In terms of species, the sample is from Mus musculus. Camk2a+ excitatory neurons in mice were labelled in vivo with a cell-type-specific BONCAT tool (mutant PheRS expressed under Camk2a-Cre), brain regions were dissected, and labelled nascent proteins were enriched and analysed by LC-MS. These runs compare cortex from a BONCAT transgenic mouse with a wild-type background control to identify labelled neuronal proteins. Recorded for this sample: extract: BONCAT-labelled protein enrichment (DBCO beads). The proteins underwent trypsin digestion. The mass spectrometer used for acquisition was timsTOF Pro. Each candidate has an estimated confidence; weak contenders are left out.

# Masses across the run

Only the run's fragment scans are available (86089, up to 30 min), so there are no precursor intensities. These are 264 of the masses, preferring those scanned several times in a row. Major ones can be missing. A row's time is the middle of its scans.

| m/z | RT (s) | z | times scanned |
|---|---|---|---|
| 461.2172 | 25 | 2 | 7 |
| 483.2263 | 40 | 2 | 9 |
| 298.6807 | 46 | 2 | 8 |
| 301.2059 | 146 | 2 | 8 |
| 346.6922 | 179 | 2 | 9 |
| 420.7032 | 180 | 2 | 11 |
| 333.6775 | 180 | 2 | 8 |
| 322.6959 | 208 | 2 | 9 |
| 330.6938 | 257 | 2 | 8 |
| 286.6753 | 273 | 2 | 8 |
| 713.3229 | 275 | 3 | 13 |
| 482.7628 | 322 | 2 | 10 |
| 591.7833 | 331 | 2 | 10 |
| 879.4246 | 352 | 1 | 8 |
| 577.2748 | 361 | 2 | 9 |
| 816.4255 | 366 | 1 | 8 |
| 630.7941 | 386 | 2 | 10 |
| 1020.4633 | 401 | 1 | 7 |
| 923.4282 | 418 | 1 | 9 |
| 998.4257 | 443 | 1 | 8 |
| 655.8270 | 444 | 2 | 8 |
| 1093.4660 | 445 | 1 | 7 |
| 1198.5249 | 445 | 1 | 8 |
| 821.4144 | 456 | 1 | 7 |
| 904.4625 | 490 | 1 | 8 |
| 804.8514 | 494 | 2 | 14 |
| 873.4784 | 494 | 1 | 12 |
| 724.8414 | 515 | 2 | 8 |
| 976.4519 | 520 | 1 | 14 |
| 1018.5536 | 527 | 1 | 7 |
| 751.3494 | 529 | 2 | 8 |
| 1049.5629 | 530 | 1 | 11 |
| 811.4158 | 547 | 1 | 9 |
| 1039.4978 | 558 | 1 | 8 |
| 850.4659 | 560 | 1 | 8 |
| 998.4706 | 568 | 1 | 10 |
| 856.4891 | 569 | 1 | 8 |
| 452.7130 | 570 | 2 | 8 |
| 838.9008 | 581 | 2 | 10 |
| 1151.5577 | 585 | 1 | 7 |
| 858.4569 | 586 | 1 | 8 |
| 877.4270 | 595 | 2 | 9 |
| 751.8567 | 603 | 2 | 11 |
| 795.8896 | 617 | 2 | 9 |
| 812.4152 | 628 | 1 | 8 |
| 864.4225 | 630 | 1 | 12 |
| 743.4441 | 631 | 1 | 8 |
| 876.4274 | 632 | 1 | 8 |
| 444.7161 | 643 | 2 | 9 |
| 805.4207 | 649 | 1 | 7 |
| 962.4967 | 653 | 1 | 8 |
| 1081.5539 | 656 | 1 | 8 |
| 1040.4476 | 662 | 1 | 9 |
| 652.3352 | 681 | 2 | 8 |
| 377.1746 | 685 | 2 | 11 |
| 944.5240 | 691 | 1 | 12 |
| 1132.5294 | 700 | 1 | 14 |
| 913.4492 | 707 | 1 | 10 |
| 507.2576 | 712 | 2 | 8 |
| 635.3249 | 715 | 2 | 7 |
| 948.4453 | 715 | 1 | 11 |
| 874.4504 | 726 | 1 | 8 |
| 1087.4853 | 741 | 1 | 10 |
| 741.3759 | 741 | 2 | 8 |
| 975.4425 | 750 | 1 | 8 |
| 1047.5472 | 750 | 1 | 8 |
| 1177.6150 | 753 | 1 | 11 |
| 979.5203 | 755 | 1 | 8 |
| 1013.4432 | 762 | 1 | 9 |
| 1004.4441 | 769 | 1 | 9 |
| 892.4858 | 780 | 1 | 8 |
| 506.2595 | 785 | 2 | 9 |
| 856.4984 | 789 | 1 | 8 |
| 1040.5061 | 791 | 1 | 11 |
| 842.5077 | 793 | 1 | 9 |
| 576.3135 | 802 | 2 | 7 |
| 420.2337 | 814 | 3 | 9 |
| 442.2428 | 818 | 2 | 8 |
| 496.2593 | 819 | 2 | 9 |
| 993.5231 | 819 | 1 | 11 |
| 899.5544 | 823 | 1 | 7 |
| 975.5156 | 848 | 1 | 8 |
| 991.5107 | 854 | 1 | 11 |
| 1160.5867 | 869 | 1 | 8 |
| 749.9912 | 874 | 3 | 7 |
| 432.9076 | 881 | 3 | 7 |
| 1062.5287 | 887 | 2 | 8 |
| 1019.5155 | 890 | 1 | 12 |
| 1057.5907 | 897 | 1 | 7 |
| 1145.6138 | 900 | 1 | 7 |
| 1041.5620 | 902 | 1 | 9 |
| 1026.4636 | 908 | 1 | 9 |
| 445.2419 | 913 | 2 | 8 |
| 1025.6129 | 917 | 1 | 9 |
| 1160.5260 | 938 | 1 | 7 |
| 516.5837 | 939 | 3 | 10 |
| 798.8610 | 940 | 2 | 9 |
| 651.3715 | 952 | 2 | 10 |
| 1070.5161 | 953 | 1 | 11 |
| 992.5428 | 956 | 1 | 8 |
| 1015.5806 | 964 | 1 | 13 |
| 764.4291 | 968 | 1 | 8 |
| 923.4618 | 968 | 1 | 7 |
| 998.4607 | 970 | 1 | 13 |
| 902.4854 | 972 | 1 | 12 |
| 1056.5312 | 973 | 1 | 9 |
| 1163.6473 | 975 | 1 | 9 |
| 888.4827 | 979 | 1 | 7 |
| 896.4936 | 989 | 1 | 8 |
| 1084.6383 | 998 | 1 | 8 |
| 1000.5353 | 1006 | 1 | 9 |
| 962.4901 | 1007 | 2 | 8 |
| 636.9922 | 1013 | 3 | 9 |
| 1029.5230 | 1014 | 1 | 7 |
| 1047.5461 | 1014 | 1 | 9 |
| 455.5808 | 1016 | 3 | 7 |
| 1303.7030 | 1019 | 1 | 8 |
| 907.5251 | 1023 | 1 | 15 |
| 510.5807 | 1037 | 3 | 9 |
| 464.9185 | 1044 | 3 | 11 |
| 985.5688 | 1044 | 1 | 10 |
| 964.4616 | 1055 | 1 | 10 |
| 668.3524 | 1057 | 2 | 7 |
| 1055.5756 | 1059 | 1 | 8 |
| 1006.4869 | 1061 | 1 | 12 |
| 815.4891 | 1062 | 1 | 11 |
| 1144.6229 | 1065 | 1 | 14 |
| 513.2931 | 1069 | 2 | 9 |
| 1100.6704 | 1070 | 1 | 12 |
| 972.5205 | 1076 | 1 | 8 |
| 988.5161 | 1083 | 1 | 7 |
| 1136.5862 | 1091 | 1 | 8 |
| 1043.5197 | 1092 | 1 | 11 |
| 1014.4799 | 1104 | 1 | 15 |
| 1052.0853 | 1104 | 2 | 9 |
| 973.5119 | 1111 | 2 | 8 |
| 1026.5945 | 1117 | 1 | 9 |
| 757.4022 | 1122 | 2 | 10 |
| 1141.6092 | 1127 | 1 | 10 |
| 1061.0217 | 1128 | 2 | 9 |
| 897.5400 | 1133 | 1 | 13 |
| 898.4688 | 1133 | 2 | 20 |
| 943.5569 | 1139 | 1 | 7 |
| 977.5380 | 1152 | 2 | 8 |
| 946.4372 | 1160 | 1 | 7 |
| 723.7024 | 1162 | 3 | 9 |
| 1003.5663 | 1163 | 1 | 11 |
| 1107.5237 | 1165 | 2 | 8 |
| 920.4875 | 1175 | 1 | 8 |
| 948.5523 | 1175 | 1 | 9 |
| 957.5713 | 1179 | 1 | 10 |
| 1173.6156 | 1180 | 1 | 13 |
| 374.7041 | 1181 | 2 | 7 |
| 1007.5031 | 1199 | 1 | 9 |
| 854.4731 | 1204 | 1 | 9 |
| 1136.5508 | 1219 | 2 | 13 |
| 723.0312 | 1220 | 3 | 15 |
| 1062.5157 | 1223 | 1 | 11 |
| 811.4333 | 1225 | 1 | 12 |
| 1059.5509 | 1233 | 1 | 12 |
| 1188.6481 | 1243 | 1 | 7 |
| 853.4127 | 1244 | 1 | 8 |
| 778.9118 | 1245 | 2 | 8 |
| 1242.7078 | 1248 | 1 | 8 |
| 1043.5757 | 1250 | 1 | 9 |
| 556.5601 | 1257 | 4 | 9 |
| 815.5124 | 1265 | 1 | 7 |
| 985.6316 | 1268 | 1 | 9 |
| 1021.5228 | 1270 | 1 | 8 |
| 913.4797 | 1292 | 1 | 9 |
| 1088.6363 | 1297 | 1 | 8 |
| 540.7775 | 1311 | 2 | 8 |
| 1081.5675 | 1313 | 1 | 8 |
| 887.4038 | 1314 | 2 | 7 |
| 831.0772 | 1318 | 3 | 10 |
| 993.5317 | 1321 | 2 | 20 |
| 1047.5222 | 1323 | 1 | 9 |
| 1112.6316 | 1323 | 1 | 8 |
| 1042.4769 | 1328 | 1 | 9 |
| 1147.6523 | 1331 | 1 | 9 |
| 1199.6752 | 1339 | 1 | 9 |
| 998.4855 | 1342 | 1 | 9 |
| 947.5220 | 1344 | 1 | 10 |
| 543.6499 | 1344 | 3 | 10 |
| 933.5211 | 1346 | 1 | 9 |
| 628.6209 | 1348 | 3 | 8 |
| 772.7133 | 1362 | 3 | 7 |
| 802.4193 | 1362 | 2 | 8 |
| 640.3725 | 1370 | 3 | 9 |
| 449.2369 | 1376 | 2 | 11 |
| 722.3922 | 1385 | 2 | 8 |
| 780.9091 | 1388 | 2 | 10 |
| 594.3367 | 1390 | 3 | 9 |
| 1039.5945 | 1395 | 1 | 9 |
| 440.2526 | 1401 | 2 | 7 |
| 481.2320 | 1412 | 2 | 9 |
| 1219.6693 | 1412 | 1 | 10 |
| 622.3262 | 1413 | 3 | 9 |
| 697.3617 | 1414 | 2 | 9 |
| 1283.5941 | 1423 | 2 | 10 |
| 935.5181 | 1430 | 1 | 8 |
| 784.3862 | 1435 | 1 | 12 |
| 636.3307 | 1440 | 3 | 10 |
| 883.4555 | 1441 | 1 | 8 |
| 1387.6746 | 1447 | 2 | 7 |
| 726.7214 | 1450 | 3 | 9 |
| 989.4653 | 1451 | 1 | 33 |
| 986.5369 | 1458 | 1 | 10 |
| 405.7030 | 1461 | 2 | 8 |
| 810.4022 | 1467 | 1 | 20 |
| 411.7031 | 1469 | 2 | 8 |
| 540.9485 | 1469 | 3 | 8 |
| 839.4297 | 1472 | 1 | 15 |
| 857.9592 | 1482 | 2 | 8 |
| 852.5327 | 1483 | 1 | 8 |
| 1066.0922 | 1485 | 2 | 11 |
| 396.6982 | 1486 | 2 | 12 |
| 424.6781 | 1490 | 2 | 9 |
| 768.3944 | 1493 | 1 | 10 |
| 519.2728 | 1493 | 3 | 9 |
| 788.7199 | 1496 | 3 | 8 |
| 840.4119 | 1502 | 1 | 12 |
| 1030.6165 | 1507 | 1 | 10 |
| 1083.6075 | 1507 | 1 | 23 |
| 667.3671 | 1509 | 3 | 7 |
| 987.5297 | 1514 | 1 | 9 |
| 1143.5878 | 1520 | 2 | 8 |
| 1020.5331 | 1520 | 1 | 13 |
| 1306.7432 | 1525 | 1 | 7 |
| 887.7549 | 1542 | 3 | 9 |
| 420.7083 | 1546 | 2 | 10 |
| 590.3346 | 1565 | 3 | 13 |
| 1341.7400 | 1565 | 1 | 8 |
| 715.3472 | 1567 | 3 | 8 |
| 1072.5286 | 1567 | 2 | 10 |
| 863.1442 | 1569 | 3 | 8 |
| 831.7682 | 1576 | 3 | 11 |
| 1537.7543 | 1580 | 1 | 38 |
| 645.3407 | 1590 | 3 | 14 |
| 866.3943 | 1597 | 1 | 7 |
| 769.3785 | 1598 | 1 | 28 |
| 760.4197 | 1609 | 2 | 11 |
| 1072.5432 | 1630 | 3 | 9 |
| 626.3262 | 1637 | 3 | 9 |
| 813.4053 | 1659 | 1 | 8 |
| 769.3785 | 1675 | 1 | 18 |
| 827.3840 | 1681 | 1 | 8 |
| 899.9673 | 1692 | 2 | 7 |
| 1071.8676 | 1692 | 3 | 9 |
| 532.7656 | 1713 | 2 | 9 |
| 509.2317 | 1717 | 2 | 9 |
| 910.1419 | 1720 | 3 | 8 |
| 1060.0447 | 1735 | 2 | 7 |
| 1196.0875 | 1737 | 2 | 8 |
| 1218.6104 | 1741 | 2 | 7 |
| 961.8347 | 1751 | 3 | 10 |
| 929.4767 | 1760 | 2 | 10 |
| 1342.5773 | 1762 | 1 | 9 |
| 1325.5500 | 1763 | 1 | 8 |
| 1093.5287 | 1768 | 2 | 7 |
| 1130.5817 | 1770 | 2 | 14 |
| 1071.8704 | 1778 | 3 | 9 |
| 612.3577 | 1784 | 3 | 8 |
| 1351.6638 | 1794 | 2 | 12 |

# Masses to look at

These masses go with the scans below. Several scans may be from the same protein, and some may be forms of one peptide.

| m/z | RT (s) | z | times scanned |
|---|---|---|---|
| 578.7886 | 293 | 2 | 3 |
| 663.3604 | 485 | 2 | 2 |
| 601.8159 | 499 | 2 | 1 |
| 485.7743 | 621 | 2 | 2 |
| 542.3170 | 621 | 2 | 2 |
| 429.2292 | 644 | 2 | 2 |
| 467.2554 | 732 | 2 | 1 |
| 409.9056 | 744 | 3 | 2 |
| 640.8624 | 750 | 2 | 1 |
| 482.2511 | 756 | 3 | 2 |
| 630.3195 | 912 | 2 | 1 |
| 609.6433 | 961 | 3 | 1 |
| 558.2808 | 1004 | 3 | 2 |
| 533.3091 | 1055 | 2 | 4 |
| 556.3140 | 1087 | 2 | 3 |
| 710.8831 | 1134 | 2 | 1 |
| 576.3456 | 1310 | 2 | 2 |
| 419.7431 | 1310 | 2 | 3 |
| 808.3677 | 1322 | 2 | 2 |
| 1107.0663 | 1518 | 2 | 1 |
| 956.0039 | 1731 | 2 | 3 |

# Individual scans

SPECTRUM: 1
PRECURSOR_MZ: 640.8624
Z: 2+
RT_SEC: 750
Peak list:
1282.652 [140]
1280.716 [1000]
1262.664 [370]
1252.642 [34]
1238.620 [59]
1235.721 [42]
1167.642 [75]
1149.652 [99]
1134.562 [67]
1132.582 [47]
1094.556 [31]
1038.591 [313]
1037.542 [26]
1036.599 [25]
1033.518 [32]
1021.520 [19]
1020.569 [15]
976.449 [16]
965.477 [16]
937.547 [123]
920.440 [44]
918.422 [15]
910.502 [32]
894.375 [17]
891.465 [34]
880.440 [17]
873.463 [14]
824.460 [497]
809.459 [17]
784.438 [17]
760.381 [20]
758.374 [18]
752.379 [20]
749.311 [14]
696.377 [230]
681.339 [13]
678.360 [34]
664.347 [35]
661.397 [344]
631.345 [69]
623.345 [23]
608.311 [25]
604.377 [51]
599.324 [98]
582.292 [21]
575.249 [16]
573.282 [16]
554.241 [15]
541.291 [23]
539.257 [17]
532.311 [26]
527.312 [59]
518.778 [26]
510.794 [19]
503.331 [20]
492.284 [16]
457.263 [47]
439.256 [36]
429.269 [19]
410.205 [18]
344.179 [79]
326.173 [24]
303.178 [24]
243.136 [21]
Annotated peaks: y(4) = 503.331 | y(5) +T = 604.377 | y(6) +G = 661.397 | y(7) +Y = 824.460 | y(8) +L = 937.547 | y(9) +T = 1038.591 | y(10) +E = 1167.642 | b(2) +LE = 243.136 | b(3) +T = 344.179 | b(4) +L = 457.263 | y(9)-18 = 1020.569 | y(9)-18^2 = 510.794 | b(3)-18 = 326.173 | b(4)-18 = 439.256 | b(7)-18 = 760.381 | a(4) = 429.269 | parent = 1280.716
Top candidate: LETLYGTSIRK (confidence 99%)
From: General receptor for phosphoinositides 1-associated scaffold protein (Tamalin, Q9JJA9)

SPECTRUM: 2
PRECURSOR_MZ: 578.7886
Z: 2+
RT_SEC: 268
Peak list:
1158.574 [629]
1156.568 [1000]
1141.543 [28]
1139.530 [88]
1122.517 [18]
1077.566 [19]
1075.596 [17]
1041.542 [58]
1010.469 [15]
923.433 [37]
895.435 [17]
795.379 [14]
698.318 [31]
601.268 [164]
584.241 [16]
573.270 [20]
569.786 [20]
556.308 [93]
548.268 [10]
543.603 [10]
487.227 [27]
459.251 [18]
Annotated peaks: y(4) = 459.251 | y(5) +P = 556.308 | y(9) = 1041.542 | b(4) = 487.227 | b(5) +N = 601.268 | b(6) +P = 698.318 | b(7) +P = 795.379 | b(8) +Q = 923.433 | b(9) +S = 1010.469 | b(5)-17 = 584.241 | a(5) = 573.270 | a(8) = 895.435 | parent-18^2 = 569.786 | parent = 1156.568
Top candidate: DRSQNPPQSK (confidence 99%)
From: CUGBP Elav-like family member 2 (Celf2, Q9Z0H4) (or a close relative)

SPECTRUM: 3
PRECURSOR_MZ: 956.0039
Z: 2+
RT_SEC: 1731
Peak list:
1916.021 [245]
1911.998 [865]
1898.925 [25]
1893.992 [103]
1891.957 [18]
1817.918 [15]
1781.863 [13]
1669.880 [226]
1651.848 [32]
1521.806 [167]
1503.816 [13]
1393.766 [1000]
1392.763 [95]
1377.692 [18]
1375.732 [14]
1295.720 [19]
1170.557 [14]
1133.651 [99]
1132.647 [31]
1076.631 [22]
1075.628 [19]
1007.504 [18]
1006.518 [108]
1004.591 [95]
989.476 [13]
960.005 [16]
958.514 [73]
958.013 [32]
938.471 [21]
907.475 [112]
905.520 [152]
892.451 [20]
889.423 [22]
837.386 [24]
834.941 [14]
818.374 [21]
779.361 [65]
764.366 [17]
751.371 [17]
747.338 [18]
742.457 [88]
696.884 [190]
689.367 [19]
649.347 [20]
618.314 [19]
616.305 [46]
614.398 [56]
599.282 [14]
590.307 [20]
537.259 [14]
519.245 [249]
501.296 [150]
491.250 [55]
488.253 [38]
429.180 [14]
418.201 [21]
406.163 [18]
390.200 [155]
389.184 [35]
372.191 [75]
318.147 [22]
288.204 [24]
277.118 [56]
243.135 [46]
Annotated peaks: y(2) +LR = 288.204 | y(5) +INV = 614.398 | y(6) +Q = 742.457 | y(7) +Y = 905.520 | y(8) +V = 1004.591 | y(9) +A = 1075.628 | y(10) +G = 1132.647 | y(11) +Y = 1295.720 | y(12) +P = 1392.763 | y(12)^2 = 696.884 | y(13) +E = 1521.806 | y(14)^2 +F = 834.941 | b(2) +EL = 243.135 | b(3) +F = 390.200 | b(4) +E = 519.245 | b(6) +PY = 779.361 | y(12)-17 = 1375.732 | y(14)-17 = 1651.848 | b(3)-18 = 372.191 | b(7)-18 = 818.374 | a(4) = 491.250 | a(6) = 751.371 | internal PYG = 318.147 | internal PYGA = 389.184 | internal PYGAV = 488.253 | y(9) M+1 = 1076.631
Top candidate: ELFEPYGAVYQINVLR (confidence 99%)
From: CUGBP Elav-like family member 2 (Celf2, Q9Z0H4)

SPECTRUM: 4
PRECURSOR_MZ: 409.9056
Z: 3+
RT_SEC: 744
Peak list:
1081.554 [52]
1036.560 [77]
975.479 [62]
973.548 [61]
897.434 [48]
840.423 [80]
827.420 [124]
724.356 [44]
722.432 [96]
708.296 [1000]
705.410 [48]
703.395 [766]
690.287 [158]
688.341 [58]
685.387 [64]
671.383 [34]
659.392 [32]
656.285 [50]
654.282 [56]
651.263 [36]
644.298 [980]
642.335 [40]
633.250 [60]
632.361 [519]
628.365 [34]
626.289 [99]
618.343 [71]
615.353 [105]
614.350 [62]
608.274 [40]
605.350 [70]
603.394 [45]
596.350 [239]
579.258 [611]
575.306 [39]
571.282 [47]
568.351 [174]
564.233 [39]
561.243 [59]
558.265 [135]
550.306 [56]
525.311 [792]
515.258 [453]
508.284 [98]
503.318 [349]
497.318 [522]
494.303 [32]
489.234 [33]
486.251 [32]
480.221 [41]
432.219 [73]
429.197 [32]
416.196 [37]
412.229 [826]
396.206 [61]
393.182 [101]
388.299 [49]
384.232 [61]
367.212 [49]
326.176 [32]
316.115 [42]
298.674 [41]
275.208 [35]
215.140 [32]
Annotated peaks: y(2) +KK = 275.208 | y(3) +L = 388.299 | y(4) +D = 503.318 | y(5) +E = 632.361 | y(6) +A = 703.395 | b(3) +(fo)-RVQ = 412.229 | b(4) +L = 525.311 | b(5) +A = 596.350 | b(5)^2 = 298.674 | b(7) +ED = 840.423 | y(5)-18 = 614.350 | y(6)-18 = 685.387 | b(4)-17 = 508.284 | a(3) = 384.232 | a(4) = 497.318 | a(5) = 568.351 | internal AED = 316.115 | internal LAED = 429.197 | internal EDLK = 486.251
Top candidate: (fo)-RVQLAEDLKK (confidence 75%)
From: Dynamin-like GTPase OPA1, mitochondrial (Opa1, P58281), if the peptide is right

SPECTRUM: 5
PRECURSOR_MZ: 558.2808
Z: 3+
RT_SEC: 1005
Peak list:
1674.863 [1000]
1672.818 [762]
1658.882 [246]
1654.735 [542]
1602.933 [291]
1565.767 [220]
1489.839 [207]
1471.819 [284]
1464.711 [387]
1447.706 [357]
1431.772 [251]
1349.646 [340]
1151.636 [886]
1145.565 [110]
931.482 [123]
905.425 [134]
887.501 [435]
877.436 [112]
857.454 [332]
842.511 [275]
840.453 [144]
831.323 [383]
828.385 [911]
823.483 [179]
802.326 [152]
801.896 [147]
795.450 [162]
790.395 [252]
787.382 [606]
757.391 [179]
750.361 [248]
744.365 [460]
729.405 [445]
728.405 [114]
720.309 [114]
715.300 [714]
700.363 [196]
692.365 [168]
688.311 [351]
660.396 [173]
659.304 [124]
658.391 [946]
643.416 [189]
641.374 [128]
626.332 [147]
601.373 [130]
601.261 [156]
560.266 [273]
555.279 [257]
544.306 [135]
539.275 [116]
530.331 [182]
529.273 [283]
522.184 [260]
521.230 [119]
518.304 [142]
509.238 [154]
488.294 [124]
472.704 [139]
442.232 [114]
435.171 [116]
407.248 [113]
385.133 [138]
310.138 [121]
Annotated peaks: y(5) = 601.373 | y(6) +G = 658.391 | y(8) +LA = 842.511 | y(11) +PPD = 1151.636 | y(14)^3 +HC(cam)H = 529.273 | b(3) +SHC(cam) = 385.133 | b(4) +H = 522.184 | b(7) +PPD = 831.323 | b(8)^2 +L = 472.704 | y(6)-17 = 641.374 | parent = 1672.818
Top candidate: SHC(cam)HPPDLAGLEALR (confidence 90%)
From: FLYWCH-type zinc finger-containing protein 1 (Flywch1, Q8CI03)
Probable second peptide in the scan: VKDTEDVPM(ox)ILVGNK [z=3] - y(5) = 530.331 | y(6) = 643.416 | b(7) = 787.382 | y(8) = 887.501

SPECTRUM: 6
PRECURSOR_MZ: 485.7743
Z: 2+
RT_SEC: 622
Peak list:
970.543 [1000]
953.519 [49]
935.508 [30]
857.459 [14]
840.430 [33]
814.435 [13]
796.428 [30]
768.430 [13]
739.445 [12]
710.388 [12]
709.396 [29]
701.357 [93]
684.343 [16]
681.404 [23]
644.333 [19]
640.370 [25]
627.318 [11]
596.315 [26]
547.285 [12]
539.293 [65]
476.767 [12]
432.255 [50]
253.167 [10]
Annotated peaks: y(4) = 432.255 | y(5) +D = 547.285 | y(6) +P = 644.333 | y(7) +G = 701.357 | y(8) +R = 857.459 | b(5) = 539.293 | b(6) +G = 596.315 | b(7) +L = 709.396 | b(8) +S = 796.428 | y(6)-17 = 627.318 | y(8)-17 = 840.430 | b(2)-17 = 253.167 | a(7) = 681.404 | a(8) = 768.430 | parent-18^2 = 476.767 | parent = 970.543
Top candidate: LRGPDGLSR (confidence 99%)
From: CUGBP Elav-like family member 2 (Celf2, Q9Z0H4) (or a close relative)

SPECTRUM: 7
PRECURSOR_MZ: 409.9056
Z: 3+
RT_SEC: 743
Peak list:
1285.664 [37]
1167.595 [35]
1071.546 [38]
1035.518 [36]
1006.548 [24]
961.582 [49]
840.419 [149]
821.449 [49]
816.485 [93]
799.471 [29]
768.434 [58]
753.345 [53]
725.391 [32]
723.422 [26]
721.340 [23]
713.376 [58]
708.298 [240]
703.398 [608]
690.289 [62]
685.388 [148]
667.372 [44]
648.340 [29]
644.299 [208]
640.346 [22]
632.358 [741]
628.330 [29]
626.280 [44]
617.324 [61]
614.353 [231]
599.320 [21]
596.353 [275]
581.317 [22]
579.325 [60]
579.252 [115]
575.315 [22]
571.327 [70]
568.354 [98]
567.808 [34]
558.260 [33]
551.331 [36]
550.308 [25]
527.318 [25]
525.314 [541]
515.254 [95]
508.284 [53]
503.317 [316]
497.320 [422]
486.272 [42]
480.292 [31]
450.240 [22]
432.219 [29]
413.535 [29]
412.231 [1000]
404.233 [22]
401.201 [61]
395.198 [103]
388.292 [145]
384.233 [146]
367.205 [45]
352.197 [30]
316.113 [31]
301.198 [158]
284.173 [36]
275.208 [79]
Annotated peaks: y(2) +KK = 275.208 | y(3) +L = 388.292 | y(4) +D = 503.317 | y(5) +E = 632.358 | y(6) +A = 703.398 | y(6)^2 = 352.197 | y(7) +L = 816.485 | b(2) +(fo)-RV = 284.173 | b(3) +Q = 412.231 | b(4) +L = 525.314 | b(5) +A = 596.353 | b(6) +E = 725.391 | b(7) +D = 840.419 | y(5)-18 = 614.353 | y(6)-18 = 685.388 | b(3)-17 = 395.198 | b(4)-17 = 508.284 | b(5)-17 = 579.325 | a(3) = 384.233 | a(4) = 497.320 | a(5) = 568.354 | parent-17^3 = 404.233 | internal AED = 316.113
Top candidate: (fo)-RVQLAEDLKK (confidence 90%)
From: Dynamin-like GTPase OPA1, mitochondrial (Opa1, P58281)

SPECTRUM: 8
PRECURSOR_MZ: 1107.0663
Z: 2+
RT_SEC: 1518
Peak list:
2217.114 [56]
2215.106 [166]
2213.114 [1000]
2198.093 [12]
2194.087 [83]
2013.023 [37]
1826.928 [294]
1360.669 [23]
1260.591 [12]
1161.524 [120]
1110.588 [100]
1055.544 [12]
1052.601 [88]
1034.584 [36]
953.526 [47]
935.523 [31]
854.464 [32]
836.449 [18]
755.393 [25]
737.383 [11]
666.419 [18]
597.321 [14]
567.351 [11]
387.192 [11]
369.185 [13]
Annotated peaks: y(10) = 1161.524 | y(11) +V = 1260.591 | y(17) = 1826.928 | y(19) +SV = 2013.023 | b(4) = 387.192 | b(6) +PL = 597.321 | b(8) +GT = 755.393 | b(9) +V = 854.464 | b(10) +V = 953.526 | b(11) +V = 1052.601 | b(8)-18 = 737.383 | b(9)-18 = 836.449 | b(10)-18 = 935.523 | b(11)-18 = 1034.584 | parent = 2213.114 | internal PLGTVV = 567.351
Top candidate: EASVPLGTVVVPGDSDLELC(cam)R (confidence 90%)
From: Diacylglycerol kinase zeta (Dgkz, Q80UP3)

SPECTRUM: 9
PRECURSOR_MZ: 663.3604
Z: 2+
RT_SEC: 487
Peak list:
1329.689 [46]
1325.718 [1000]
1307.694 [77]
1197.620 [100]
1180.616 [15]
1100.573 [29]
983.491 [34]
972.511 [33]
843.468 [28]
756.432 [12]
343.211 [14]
Annotated peaks: y(3) +PAR = 343.211 | y(7) = 756.432 | y(8) +S = 843.468 | y(9) +E = 972.511 | y(10) +Q = 1100.573 | y(11) +P = 1197.620 | parent = 1325.718
Top candidate: KPQESSNLVPAR (confidence 99%)
From: FLYWCH-type zinc finger-containing protein 1 (Flywch1, Q8CI03)

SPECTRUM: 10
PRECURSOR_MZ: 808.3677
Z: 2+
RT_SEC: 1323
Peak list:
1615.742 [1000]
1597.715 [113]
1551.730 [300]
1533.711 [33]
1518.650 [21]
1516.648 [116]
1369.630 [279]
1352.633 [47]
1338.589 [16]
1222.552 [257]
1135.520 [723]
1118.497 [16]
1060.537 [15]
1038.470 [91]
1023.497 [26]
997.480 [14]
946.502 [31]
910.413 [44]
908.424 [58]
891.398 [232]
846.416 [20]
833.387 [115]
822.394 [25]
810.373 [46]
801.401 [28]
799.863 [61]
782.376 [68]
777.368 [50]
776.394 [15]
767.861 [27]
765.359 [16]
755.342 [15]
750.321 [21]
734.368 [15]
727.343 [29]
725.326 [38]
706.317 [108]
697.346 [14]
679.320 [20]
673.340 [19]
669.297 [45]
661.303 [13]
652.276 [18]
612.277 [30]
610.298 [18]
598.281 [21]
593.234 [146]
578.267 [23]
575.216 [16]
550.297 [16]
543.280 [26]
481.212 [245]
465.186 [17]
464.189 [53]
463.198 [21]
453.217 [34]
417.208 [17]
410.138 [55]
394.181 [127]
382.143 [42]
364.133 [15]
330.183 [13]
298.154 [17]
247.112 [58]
Annotated peaks: y(3) +EC(cam)R = 464.189 | y(4) +E = 593.234 | y(5) +I = 706.317 | y(7) +GQ = 891.398 | y(8) +F = 1038.470 | y(9) +P = 1135.520 | y(10) +S = 1222.552 | y(11) +F = 1369.630 | y(12) +M(ox) = 1516.648 | b(2) +VM(ox) = 247.112 | b(3) +F = 394.181 | b(4) +S = 481.212 | b(5) +P = 578.267 | b(6) +F = 725.326 | b(8) +GQ = 910.413 | b(9) +I = 1023.497 | y(4)-18 = 575.216 | y(9)-17 = 1118.497 | y(12)-17^2 = 750.321 | b(3)-64 = 330.183 | b(4)-18 = 463.198 | b(8)-64 = 846.416 | a(4) = 453.217 | parent-17^2 = 799.863 | internal M(ox)FS-18 = 364.133 | internal M(ox)FS = 382.143
Top candidate: VM(ox)FSPFGQIEEC(cam)R (confidence 99%)
From: CUGBP Elav-like family member 2 (Celf2, Q9Z0H4)

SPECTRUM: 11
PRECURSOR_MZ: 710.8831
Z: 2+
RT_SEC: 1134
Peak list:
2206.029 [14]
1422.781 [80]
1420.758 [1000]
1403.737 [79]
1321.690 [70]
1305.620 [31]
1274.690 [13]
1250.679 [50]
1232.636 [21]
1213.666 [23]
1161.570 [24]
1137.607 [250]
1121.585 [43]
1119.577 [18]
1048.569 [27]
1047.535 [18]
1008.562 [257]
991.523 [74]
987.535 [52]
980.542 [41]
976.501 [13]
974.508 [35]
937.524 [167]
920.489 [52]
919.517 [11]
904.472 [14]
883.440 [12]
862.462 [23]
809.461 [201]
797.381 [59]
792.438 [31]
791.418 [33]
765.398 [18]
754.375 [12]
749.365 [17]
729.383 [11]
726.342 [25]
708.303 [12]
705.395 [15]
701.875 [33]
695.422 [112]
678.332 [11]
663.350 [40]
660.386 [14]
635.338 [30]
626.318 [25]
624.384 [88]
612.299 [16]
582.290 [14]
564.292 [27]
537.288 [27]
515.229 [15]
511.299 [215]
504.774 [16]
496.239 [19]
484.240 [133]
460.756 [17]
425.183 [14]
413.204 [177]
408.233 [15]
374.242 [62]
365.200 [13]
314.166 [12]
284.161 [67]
Annotated peaks: y(3) +NIK = 374.242 | y(4) +H = 511.299 | y(5) +L = 624.384 | y(6) +A = 695.422 | y(7) +N = 809.461 | y(8) +Q = 937.524 | y(9) +A = 1008.562 | y(10) +E = 1137.607 | y(11) +L = 1250.679 | b(3) +(fo)-AAL = 284.161 | b(4) +E = 413.204 | b(5) +A = 484.240 | b(6) +Q = 612.299 | b(7) +N = 726.342 | b(8) +A = 797.381 | b(10) +LH = 1047.535 | b(11) +N = 1161.570 | y(7)-17 = 792.438 | y(8)-17 = 920.489 | y(8)-17^2 = 460.756 | y(9)-17 = 991.523 | parent-18^2 = 701.875 | parent = 1420.758
Top candidate: (fo)-AALEAQNALHNIK (confidence 90%)
From: CUGBP Elav-like family member 2 (Celf2, Q9Z0H4)

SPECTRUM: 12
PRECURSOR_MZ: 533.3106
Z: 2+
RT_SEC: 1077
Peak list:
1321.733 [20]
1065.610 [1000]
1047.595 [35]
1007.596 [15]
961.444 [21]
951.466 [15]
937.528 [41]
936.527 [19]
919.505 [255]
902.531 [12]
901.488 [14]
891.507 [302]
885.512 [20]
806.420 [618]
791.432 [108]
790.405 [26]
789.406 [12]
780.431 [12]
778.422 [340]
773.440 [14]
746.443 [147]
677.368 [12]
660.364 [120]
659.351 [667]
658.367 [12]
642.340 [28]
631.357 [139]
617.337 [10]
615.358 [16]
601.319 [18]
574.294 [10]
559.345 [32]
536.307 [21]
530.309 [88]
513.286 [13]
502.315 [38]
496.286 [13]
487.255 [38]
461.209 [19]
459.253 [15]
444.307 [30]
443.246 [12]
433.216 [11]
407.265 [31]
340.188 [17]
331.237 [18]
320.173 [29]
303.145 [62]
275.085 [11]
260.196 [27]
Annotated peaks: y(2) +LK = 260.196 | y(3) +F = 407.265 | y(4) +E = 536.307 | y(6) +PL = 746.443 | b(2) +YR = 320.173 | b(4) +PL = 530.309 | b(5) +E = 659.351 | b(6) +F = 806.420 | b(7) +L = 919.505 | y(7)-17 = 885.512 | b(2)-17 = 303.145 | b(4)-17 = 513.286 | b(7)-18 = 901.488 | a(4) = 502.315 | a(5) = 631.357 | a(6) = 778.422 | a(7) = 891.507 | parent = 1065.610 | internal PLE = 340.188 | internal PLEF = 487.255 | internal RPLE = 496.286
Top candidate: YRPLEFLK (confidence 99%)
From: FLYWCH-type zinc finger-containing protein 1 (Flywch1, Q8CI03)

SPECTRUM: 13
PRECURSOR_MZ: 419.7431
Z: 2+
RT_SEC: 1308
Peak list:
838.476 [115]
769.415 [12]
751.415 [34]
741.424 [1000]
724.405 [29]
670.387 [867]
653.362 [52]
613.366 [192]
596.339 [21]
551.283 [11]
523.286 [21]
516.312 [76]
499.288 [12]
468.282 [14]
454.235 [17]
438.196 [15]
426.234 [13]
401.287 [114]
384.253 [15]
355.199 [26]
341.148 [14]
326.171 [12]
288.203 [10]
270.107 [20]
Annotated peaks: y(2) +LR = 288.203 | y(3) +I = 401.287 | y(4) +D = 516.312 | y(5) +P = 613.366 | y(6) +G = 670.387 | y(7) +A = 741.424 | b(5) = 438.196 | b(6) +I = 551.283 | y(4)-17 = 499.288 | y(5)-17 = 596.339 | y(6)-17 = 653.362 | y(7)-17 = 724.405 | a(6) = 523.286 | parent = 838.476 | internal GPD = 270.107 | internal PDI = 326.171 | internal AGPD = 341.148
Top candidate: PAGPDILR (confidence 99%)
From: Protein MAL2 (Mal2, Q8BI08)

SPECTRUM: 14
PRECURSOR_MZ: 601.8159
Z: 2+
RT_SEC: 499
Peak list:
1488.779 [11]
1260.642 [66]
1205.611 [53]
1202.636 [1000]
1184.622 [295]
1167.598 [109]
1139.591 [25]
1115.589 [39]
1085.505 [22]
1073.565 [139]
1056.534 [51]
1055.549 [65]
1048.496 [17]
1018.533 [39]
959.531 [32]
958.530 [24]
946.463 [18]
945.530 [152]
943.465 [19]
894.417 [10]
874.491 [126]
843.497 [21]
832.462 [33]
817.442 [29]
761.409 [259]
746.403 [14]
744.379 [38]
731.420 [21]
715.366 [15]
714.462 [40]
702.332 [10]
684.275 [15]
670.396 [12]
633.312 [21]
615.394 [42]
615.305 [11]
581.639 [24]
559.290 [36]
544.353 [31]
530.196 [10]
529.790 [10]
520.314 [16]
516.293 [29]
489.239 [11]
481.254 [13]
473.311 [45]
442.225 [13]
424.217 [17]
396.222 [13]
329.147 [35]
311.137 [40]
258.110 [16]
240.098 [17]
Annotated peaks: y(4) = 473.311 | y(5) +A = 544.353 | y(7) +C(cam)G = 761.409 | y(8) +L = 874.491 | y(9) +A = 945.530 | b(2) +EQ = 258.110 | b(3) +A = 329.147 | b(4) +L = 442.225 | b(10) = 1056.534 | y(7)-17 = 744.379 | b(2)-18 = 240.098 | b(3)-18 = 311.137 | b(4)-18 = 424.217 | parent = 1202.636
Top candidate: EQALC(cam)GAGLRK (confidence 99%)
From: General receptor for phosphoinositides 1-associated scaffold protein (Tamalin, Q9JJA9)

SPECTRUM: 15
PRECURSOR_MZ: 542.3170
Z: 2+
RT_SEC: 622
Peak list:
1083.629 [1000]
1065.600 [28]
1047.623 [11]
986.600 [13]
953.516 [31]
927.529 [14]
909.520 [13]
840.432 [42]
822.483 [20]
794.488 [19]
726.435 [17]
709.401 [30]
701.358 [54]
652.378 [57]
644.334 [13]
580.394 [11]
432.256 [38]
Against scan 6, the neutral mass is about 113.09 Da heavier. Shared peaks include scan 6's y(4), y(6) and y(7). Shifted by that mass: that scan's b(5) to 652.378 (b(6) here), b(6) to 709.401 (b(7) here), b(7) to 822.483 (b(8) here), b(8) to 909.520 (b(9) here).
Annotated peaks: y(4) = 432.256 | y(6) +PD = 644.334 | y(7) +G = 701.358 | b(6) = 652.378 | b(7) +G = 709.401 | b(8) +L = 822.483 | b(9) +S = 909.520 | y(8)-17 = 840.432 | y(9)-17 = 953.516 | a(8) = 794.488 | parent = 1083.629
Top candidate: ILRGPDGLSR (confidence 99%)
From: CUGBP Elav-like family member 2 (Celf2, Q9Z0H4) (or a close relative)

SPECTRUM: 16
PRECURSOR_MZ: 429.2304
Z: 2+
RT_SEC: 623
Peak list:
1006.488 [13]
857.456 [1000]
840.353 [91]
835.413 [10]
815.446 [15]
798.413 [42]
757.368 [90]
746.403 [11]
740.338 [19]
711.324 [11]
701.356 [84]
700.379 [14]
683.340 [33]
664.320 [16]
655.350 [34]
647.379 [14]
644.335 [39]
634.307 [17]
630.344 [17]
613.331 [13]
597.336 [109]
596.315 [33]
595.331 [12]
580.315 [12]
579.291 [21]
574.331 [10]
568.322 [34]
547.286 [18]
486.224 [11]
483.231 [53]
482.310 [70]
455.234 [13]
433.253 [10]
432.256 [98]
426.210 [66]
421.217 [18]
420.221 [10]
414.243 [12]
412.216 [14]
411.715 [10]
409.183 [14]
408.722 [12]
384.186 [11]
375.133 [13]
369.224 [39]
Against scan 6, the neutral mass is about 113.09 Da lighter. Shared peaks include scan 6's y(4), y(5), y(6) and y(7). Shifted by that mass: scan 6's b(5) to 426.210 (b(4) here), b(6) to 483.231 (b(5) here), b(7) to 596.315 (b(6) here), b(8) to 683.340 (b(7) here).
Annotated peaks: y(4) = 432.256 | y(5) +D = 547.286 | y(6) +P = 644.335 | y(7) +G = 701.356 | b(4) = 426.210 | b(5) +G = 483.231 | b(6) +L = 596.315 | b(7) +S = 683.340 | y(4)-18 = 414.243 | b(4)-17 = 409.183 | b(6)-17 = 579.291 | a(5) = 455.234 | a(6) = 568.322 | a(7) = 655.350 | parent = 857.456
Top candidate: RGPDGLSR (confidence 99%)
From: CUGBP Elav-like family member 2 (Celf2, Q9Z0H4) (or a close relative)

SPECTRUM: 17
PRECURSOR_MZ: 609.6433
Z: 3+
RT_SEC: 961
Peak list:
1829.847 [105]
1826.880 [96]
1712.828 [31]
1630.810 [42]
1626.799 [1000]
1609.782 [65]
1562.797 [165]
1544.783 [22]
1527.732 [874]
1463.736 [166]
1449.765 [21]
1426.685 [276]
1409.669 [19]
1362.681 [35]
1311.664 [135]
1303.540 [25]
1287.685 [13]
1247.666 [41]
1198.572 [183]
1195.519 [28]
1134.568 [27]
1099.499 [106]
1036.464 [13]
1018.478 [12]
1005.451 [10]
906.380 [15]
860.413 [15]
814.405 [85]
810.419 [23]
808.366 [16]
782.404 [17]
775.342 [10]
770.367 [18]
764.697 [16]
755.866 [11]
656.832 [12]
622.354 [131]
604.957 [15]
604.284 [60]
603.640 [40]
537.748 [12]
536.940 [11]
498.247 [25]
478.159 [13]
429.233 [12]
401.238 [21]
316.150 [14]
Annotated peaks: y(5) = 622.354 | y(9) = 1099.499 | y(10) +V = 1198.572 | y(11) +L = 1311.664 | y(12) +D = 1426.685 | y(13) +T = 1527.732 | y(14) +V = 1626.799 | b(4) = 401.238 | y(10)-64 = 1134.568 | y(11)-64 = 1247.666 | y(12)-64 = 1362.681 | y(12)-17 = 1409.669 | y(13)-64 = 1463.736 | y(14)-64 = 1562.797 | y(14)-17 = 1609.782 | parent-18^3 = 603.640 | internal VTD = 316.150 | internal IVTD = 429.233 | internal SQM(ox)D = 478.159
Top candidate: SIVTDLVSQM(ox)DPHGRR (confidence 90%)
From: Dynamin-like GTPase OPA1, mitochondrial (Opa1, P58281)

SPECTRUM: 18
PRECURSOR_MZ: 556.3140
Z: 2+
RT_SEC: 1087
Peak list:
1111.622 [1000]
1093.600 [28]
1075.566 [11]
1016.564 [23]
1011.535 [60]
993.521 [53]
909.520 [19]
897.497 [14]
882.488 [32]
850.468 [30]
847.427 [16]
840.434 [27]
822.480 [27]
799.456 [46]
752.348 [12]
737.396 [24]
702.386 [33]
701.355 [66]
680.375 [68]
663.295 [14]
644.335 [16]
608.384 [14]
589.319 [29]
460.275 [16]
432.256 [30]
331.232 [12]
Relative to scan 15, this peptide measures about 27.99 Da heavier. Shared peaks include that scan's y(4), y(6) and y(7). Shifted by that mass: scan 15's b(6) to 680.375, b(7) to 737.396, b(8) to 850.468.
Annotated peaks: y(4) = 432.256 | y(6) +PD = 644.335 | y(7) +G = 701.355 | b(6) = 680.375 | b(7) +G = 737.396 | b(8) +L = 850.468 | y(8)-17 = 840.434 | a(8) = 822.480 | parent = 1111.622
Top candidate: (fo)-ILRGPDGLSR (confidence 80%)
From: CUGBP Elav-like family member 2 (Celf2, Q9Z0H4) (or a close relative), if the peptide is right

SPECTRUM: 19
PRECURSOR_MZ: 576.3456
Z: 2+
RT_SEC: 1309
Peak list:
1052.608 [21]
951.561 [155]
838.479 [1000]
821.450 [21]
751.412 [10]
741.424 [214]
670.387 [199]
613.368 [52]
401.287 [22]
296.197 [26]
Compared with scan 13, this peptide measures about 313.20 Da heavier. Recurring here: scan 13's y(3), y(5), y(6) and y(7).
Annotated peaks: y(3) +ILR = 401.287 | y(5) +PD = 613.368 | y(6) +G = 670.387 | y(7) +A = 741.424 | y(8) +P = 838.479 | y(9) +L = 951.561 | y(10) +T = 1052.608 | y(8)-17 = 821.450 | b(3)-18 = 296.197
Top candidate: VTLPAGPDILR (confidence 99%)
From: Protein MAL2 (Mal2, Q8BI08)

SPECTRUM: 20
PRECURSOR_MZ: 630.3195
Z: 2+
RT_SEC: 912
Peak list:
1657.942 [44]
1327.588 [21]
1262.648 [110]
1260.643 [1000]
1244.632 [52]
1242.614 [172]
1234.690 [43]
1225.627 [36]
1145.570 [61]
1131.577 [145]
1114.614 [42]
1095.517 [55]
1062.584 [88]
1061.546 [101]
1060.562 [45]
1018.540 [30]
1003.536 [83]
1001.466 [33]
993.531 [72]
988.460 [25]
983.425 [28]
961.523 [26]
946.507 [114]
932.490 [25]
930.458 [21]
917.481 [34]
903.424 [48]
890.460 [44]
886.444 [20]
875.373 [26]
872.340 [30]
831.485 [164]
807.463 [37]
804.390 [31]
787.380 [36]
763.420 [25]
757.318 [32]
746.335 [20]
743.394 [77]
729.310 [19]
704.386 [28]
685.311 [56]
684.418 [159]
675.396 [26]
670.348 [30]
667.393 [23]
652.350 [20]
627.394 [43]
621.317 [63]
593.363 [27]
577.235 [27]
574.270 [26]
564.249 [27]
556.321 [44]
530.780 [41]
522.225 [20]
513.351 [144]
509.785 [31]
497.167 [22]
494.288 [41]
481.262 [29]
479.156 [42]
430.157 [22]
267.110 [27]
Annotated peaks: y(8) = 993.531 | b(2) +EH = 267.110 | b(4) +DD = 497.167 | b(6) +IF = 757.318 | b(7) +D = 872.340 | b(4)-18 = 479.156 | b(9)-18 = 1095.517 | parent-18^2 = 621.317
Top candidate: EHDDIFDKLK (confidence 90%)
From: Dynamin-like GTPase OPA1, mitochondrial (Opa1, P58281)

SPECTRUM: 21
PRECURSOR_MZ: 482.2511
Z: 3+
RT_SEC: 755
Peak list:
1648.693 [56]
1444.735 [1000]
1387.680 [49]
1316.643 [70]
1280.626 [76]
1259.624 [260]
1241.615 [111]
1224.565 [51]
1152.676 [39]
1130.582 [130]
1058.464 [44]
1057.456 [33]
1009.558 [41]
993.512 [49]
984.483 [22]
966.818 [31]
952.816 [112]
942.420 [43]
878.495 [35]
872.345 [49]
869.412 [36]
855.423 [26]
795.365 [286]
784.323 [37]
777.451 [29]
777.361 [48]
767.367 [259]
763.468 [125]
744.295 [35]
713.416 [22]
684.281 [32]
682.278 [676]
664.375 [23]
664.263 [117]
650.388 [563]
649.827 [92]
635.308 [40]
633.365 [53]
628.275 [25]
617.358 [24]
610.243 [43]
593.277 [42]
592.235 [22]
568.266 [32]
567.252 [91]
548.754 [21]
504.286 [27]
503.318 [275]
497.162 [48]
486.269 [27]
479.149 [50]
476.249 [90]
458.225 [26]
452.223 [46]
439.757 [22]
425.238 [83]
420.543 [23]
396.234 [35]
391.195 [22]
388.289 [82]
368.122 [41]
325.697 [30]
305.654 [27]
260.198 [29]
Compared with scan 20, the neutral mass is about 185.11 Da heavier. Shared peaks include that scan's y(8). Shifted by that mass: that scan's b(2) to 452.223 (b(4) here), b(4) to 682.278 (b(6) here), b(6) to 942.420 (b(8) here), b(7) to 1057.456 (b(9) here).
Annotated peaks: y(2) +LK = 260.198 | y(3) +K = 388.289 | y(4) +D = 503.318 | y(5) +F = 650.388 | y(5)^2 = 325.697 | y(6) +I = 763.468 | y(7) +D = 878.495 | y(7)^2 = 439.757 | y(8) +D = 993.512 | y(9) +H = 1130.582 | y(10) +E = 1259.624 | y(10)^3 = 420.543 | b(4) = 452.223 | b(5) +D = 567.252 | b(6) +D = 682.278 | b(7) +I = 795.365 | b(8) +F = 942.420 | b(9) +D = 1057.456 | b(10)^2 +K = 593.277 | b(11)^2 +L = 649.827 | y(5)-17 = 633.365 | y(10)-18 = 1241.615 | b(6)-18 = 664.263 | b(7)-18 = 777.361 | b(11)-18 = 1280.626 | a(7) = 767.367 | parent-18^3 = 476.249 | parent = 1444.735 | internal HDD = 368.122 | internal FDK = 391.195 | internal EHDD = 497.162 | b(9) M+1 = 1058.464
Top candidate: GKEHDDIFDKLK (confidence 99%)
From: Dynamin-like GTPase OPA1, mitochondrial (Opa1, P58281)

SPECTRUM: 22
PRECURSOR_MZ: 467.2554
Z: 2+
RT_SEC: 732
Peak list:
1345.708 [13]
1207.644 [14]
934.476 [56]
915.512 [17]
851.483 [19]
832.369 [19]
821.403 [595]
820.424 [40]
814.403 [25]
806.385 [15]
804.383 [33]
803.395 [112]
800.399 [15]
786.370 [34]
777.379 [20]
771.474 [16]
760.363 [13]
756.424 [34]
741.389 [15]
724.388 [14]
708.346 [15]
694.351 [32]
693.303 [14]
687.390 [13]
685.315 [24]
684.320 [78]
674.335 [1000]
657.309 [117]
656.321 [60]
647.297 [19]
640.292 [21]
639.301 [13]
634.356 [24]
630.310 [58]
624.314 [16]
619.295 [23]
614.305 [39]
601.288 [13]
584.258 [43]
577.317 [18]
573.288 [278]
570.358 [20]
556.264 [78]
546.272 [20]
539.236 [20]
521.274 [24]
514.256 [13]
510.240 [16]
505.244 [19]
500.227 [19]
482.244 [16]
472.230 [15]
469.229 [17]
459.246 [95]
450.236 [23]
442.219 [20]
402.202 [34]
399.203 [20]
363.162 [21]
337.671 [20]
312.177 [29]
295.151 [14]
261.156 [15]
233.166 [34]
Annotated peaks: y(4) = 450.236 | y(5) +A = 521.274 | y(6) +L = 634.356 | y(8) +GE = 820.424 | y(6)-64 = 570.358 | y(8)-64 = 756.424 | y(8)-17 = 803.395 | y(8)-17^2 = 402.202
Top candidate: LGELAVGM(ox)K (confidence 90%)
From: Zinc finger and BTB domain containing 16 (Zbtb16, Q3UQ17)

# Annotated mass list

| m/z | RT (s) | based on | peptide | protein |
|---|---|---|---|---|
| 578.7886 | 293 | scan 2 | DRSQNPPQSK | Celf2 (or a close relative) |
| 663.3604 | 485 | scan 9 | KPQESSNLVPAR | Flywch1 |
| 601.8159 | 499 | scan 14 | EQALC(cam)GAGLRK | Tamalin |
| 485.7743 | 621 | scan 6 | LRGPDGLSR | Celf2 (or a close relative) |
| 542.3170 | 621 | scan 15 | ILRGPDGLSR | Celf2 (or a close relative) |
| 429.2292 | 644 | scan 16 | RGPDGLSR | Celf2 (or a close relative) |
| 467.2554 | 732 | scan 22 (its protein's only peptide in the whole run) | LGELAVGM(ox)K | Zbtb16 (rests on one peptide) |
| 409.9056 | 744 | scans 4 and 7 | (fo)-RVQLAEDLKK | Opa1 |
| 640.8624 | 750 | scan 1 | LETLYGTSIRK | Tamalin |
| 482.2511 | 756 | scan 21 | GKEHDDIFDKLK | Opa1 |
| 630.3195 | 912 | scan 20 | EHDDIFDKLK | Opa1 |
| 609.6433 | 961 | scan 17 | SIVTDLVSQM(ox)DPHGRR | Opa1 |
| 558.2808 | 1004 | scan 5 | SHC(cam)HPPDLAGLEALR | Flywch1 |
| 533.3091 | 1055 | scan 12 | YRPLEFLK | Flywch1 |
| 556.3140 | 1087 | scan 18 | (fo)-ILRGPDGLSR (uncertain) | Celf2 (or a close relative), if the peptide is right |
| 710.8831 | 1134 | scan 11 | (fo)-AALEAQNALHNIK | Celf2 |
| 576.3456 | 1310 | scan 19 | VTLPAGPDILR | Mal2 |
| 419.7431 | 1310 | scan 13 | PAGPDILR | Mal2 |
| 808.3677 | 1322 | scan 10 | VM(ox)FSPFGQIEEC(cam)R | Celf2 |
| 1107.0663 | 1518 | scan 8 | EASVPLGTVVVPGDSDLELC(cam)R | Dgkz |
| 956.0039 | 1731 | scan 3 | ELFEPYGAVYQINVLR | Celf2 |

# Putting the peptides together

- Scans 1 and 14: 2 peptides of General receptor for phosphoinositides 1-associated scaffold protein (Tamalin, Q9JJA9). These scans cover residues 183-193 and 354-364 of its 392 residues.
- Scans 2, 3, 6, 10, 11, 15 and 16: 7 peptides of CUGBP Elav-like family member 2 (Celf2, Q9Z0H4). These scans cover residues 58-83, 95-107 and 150-172 of its 508 residues. 4 of the peptides could also come from a close relative. Scan 18 may belong here too.
- Scans 5, 9 and 12: 3 peptides of FLYWCH-type zinc finger-containing protein 1 (Flywch1, Q8CI03). These scans cover residues 26-37, 230-237 and 636-650 of its 673 residues.
- Scans 7, 17, 20 and 21: 4 peptides of Dynamin-like GTPase OPA1, mitochondrial (Opa1, P58281). These scans cover residues 446-461, 690-701 and 932-941 of its 960 residues. Scan 4 may belong here too.
- Scans 13 and 19: 2 peptides of Protein MAL2 (Mal2, Q8BI08). These scans cover residues 22-32 of its 175 residues.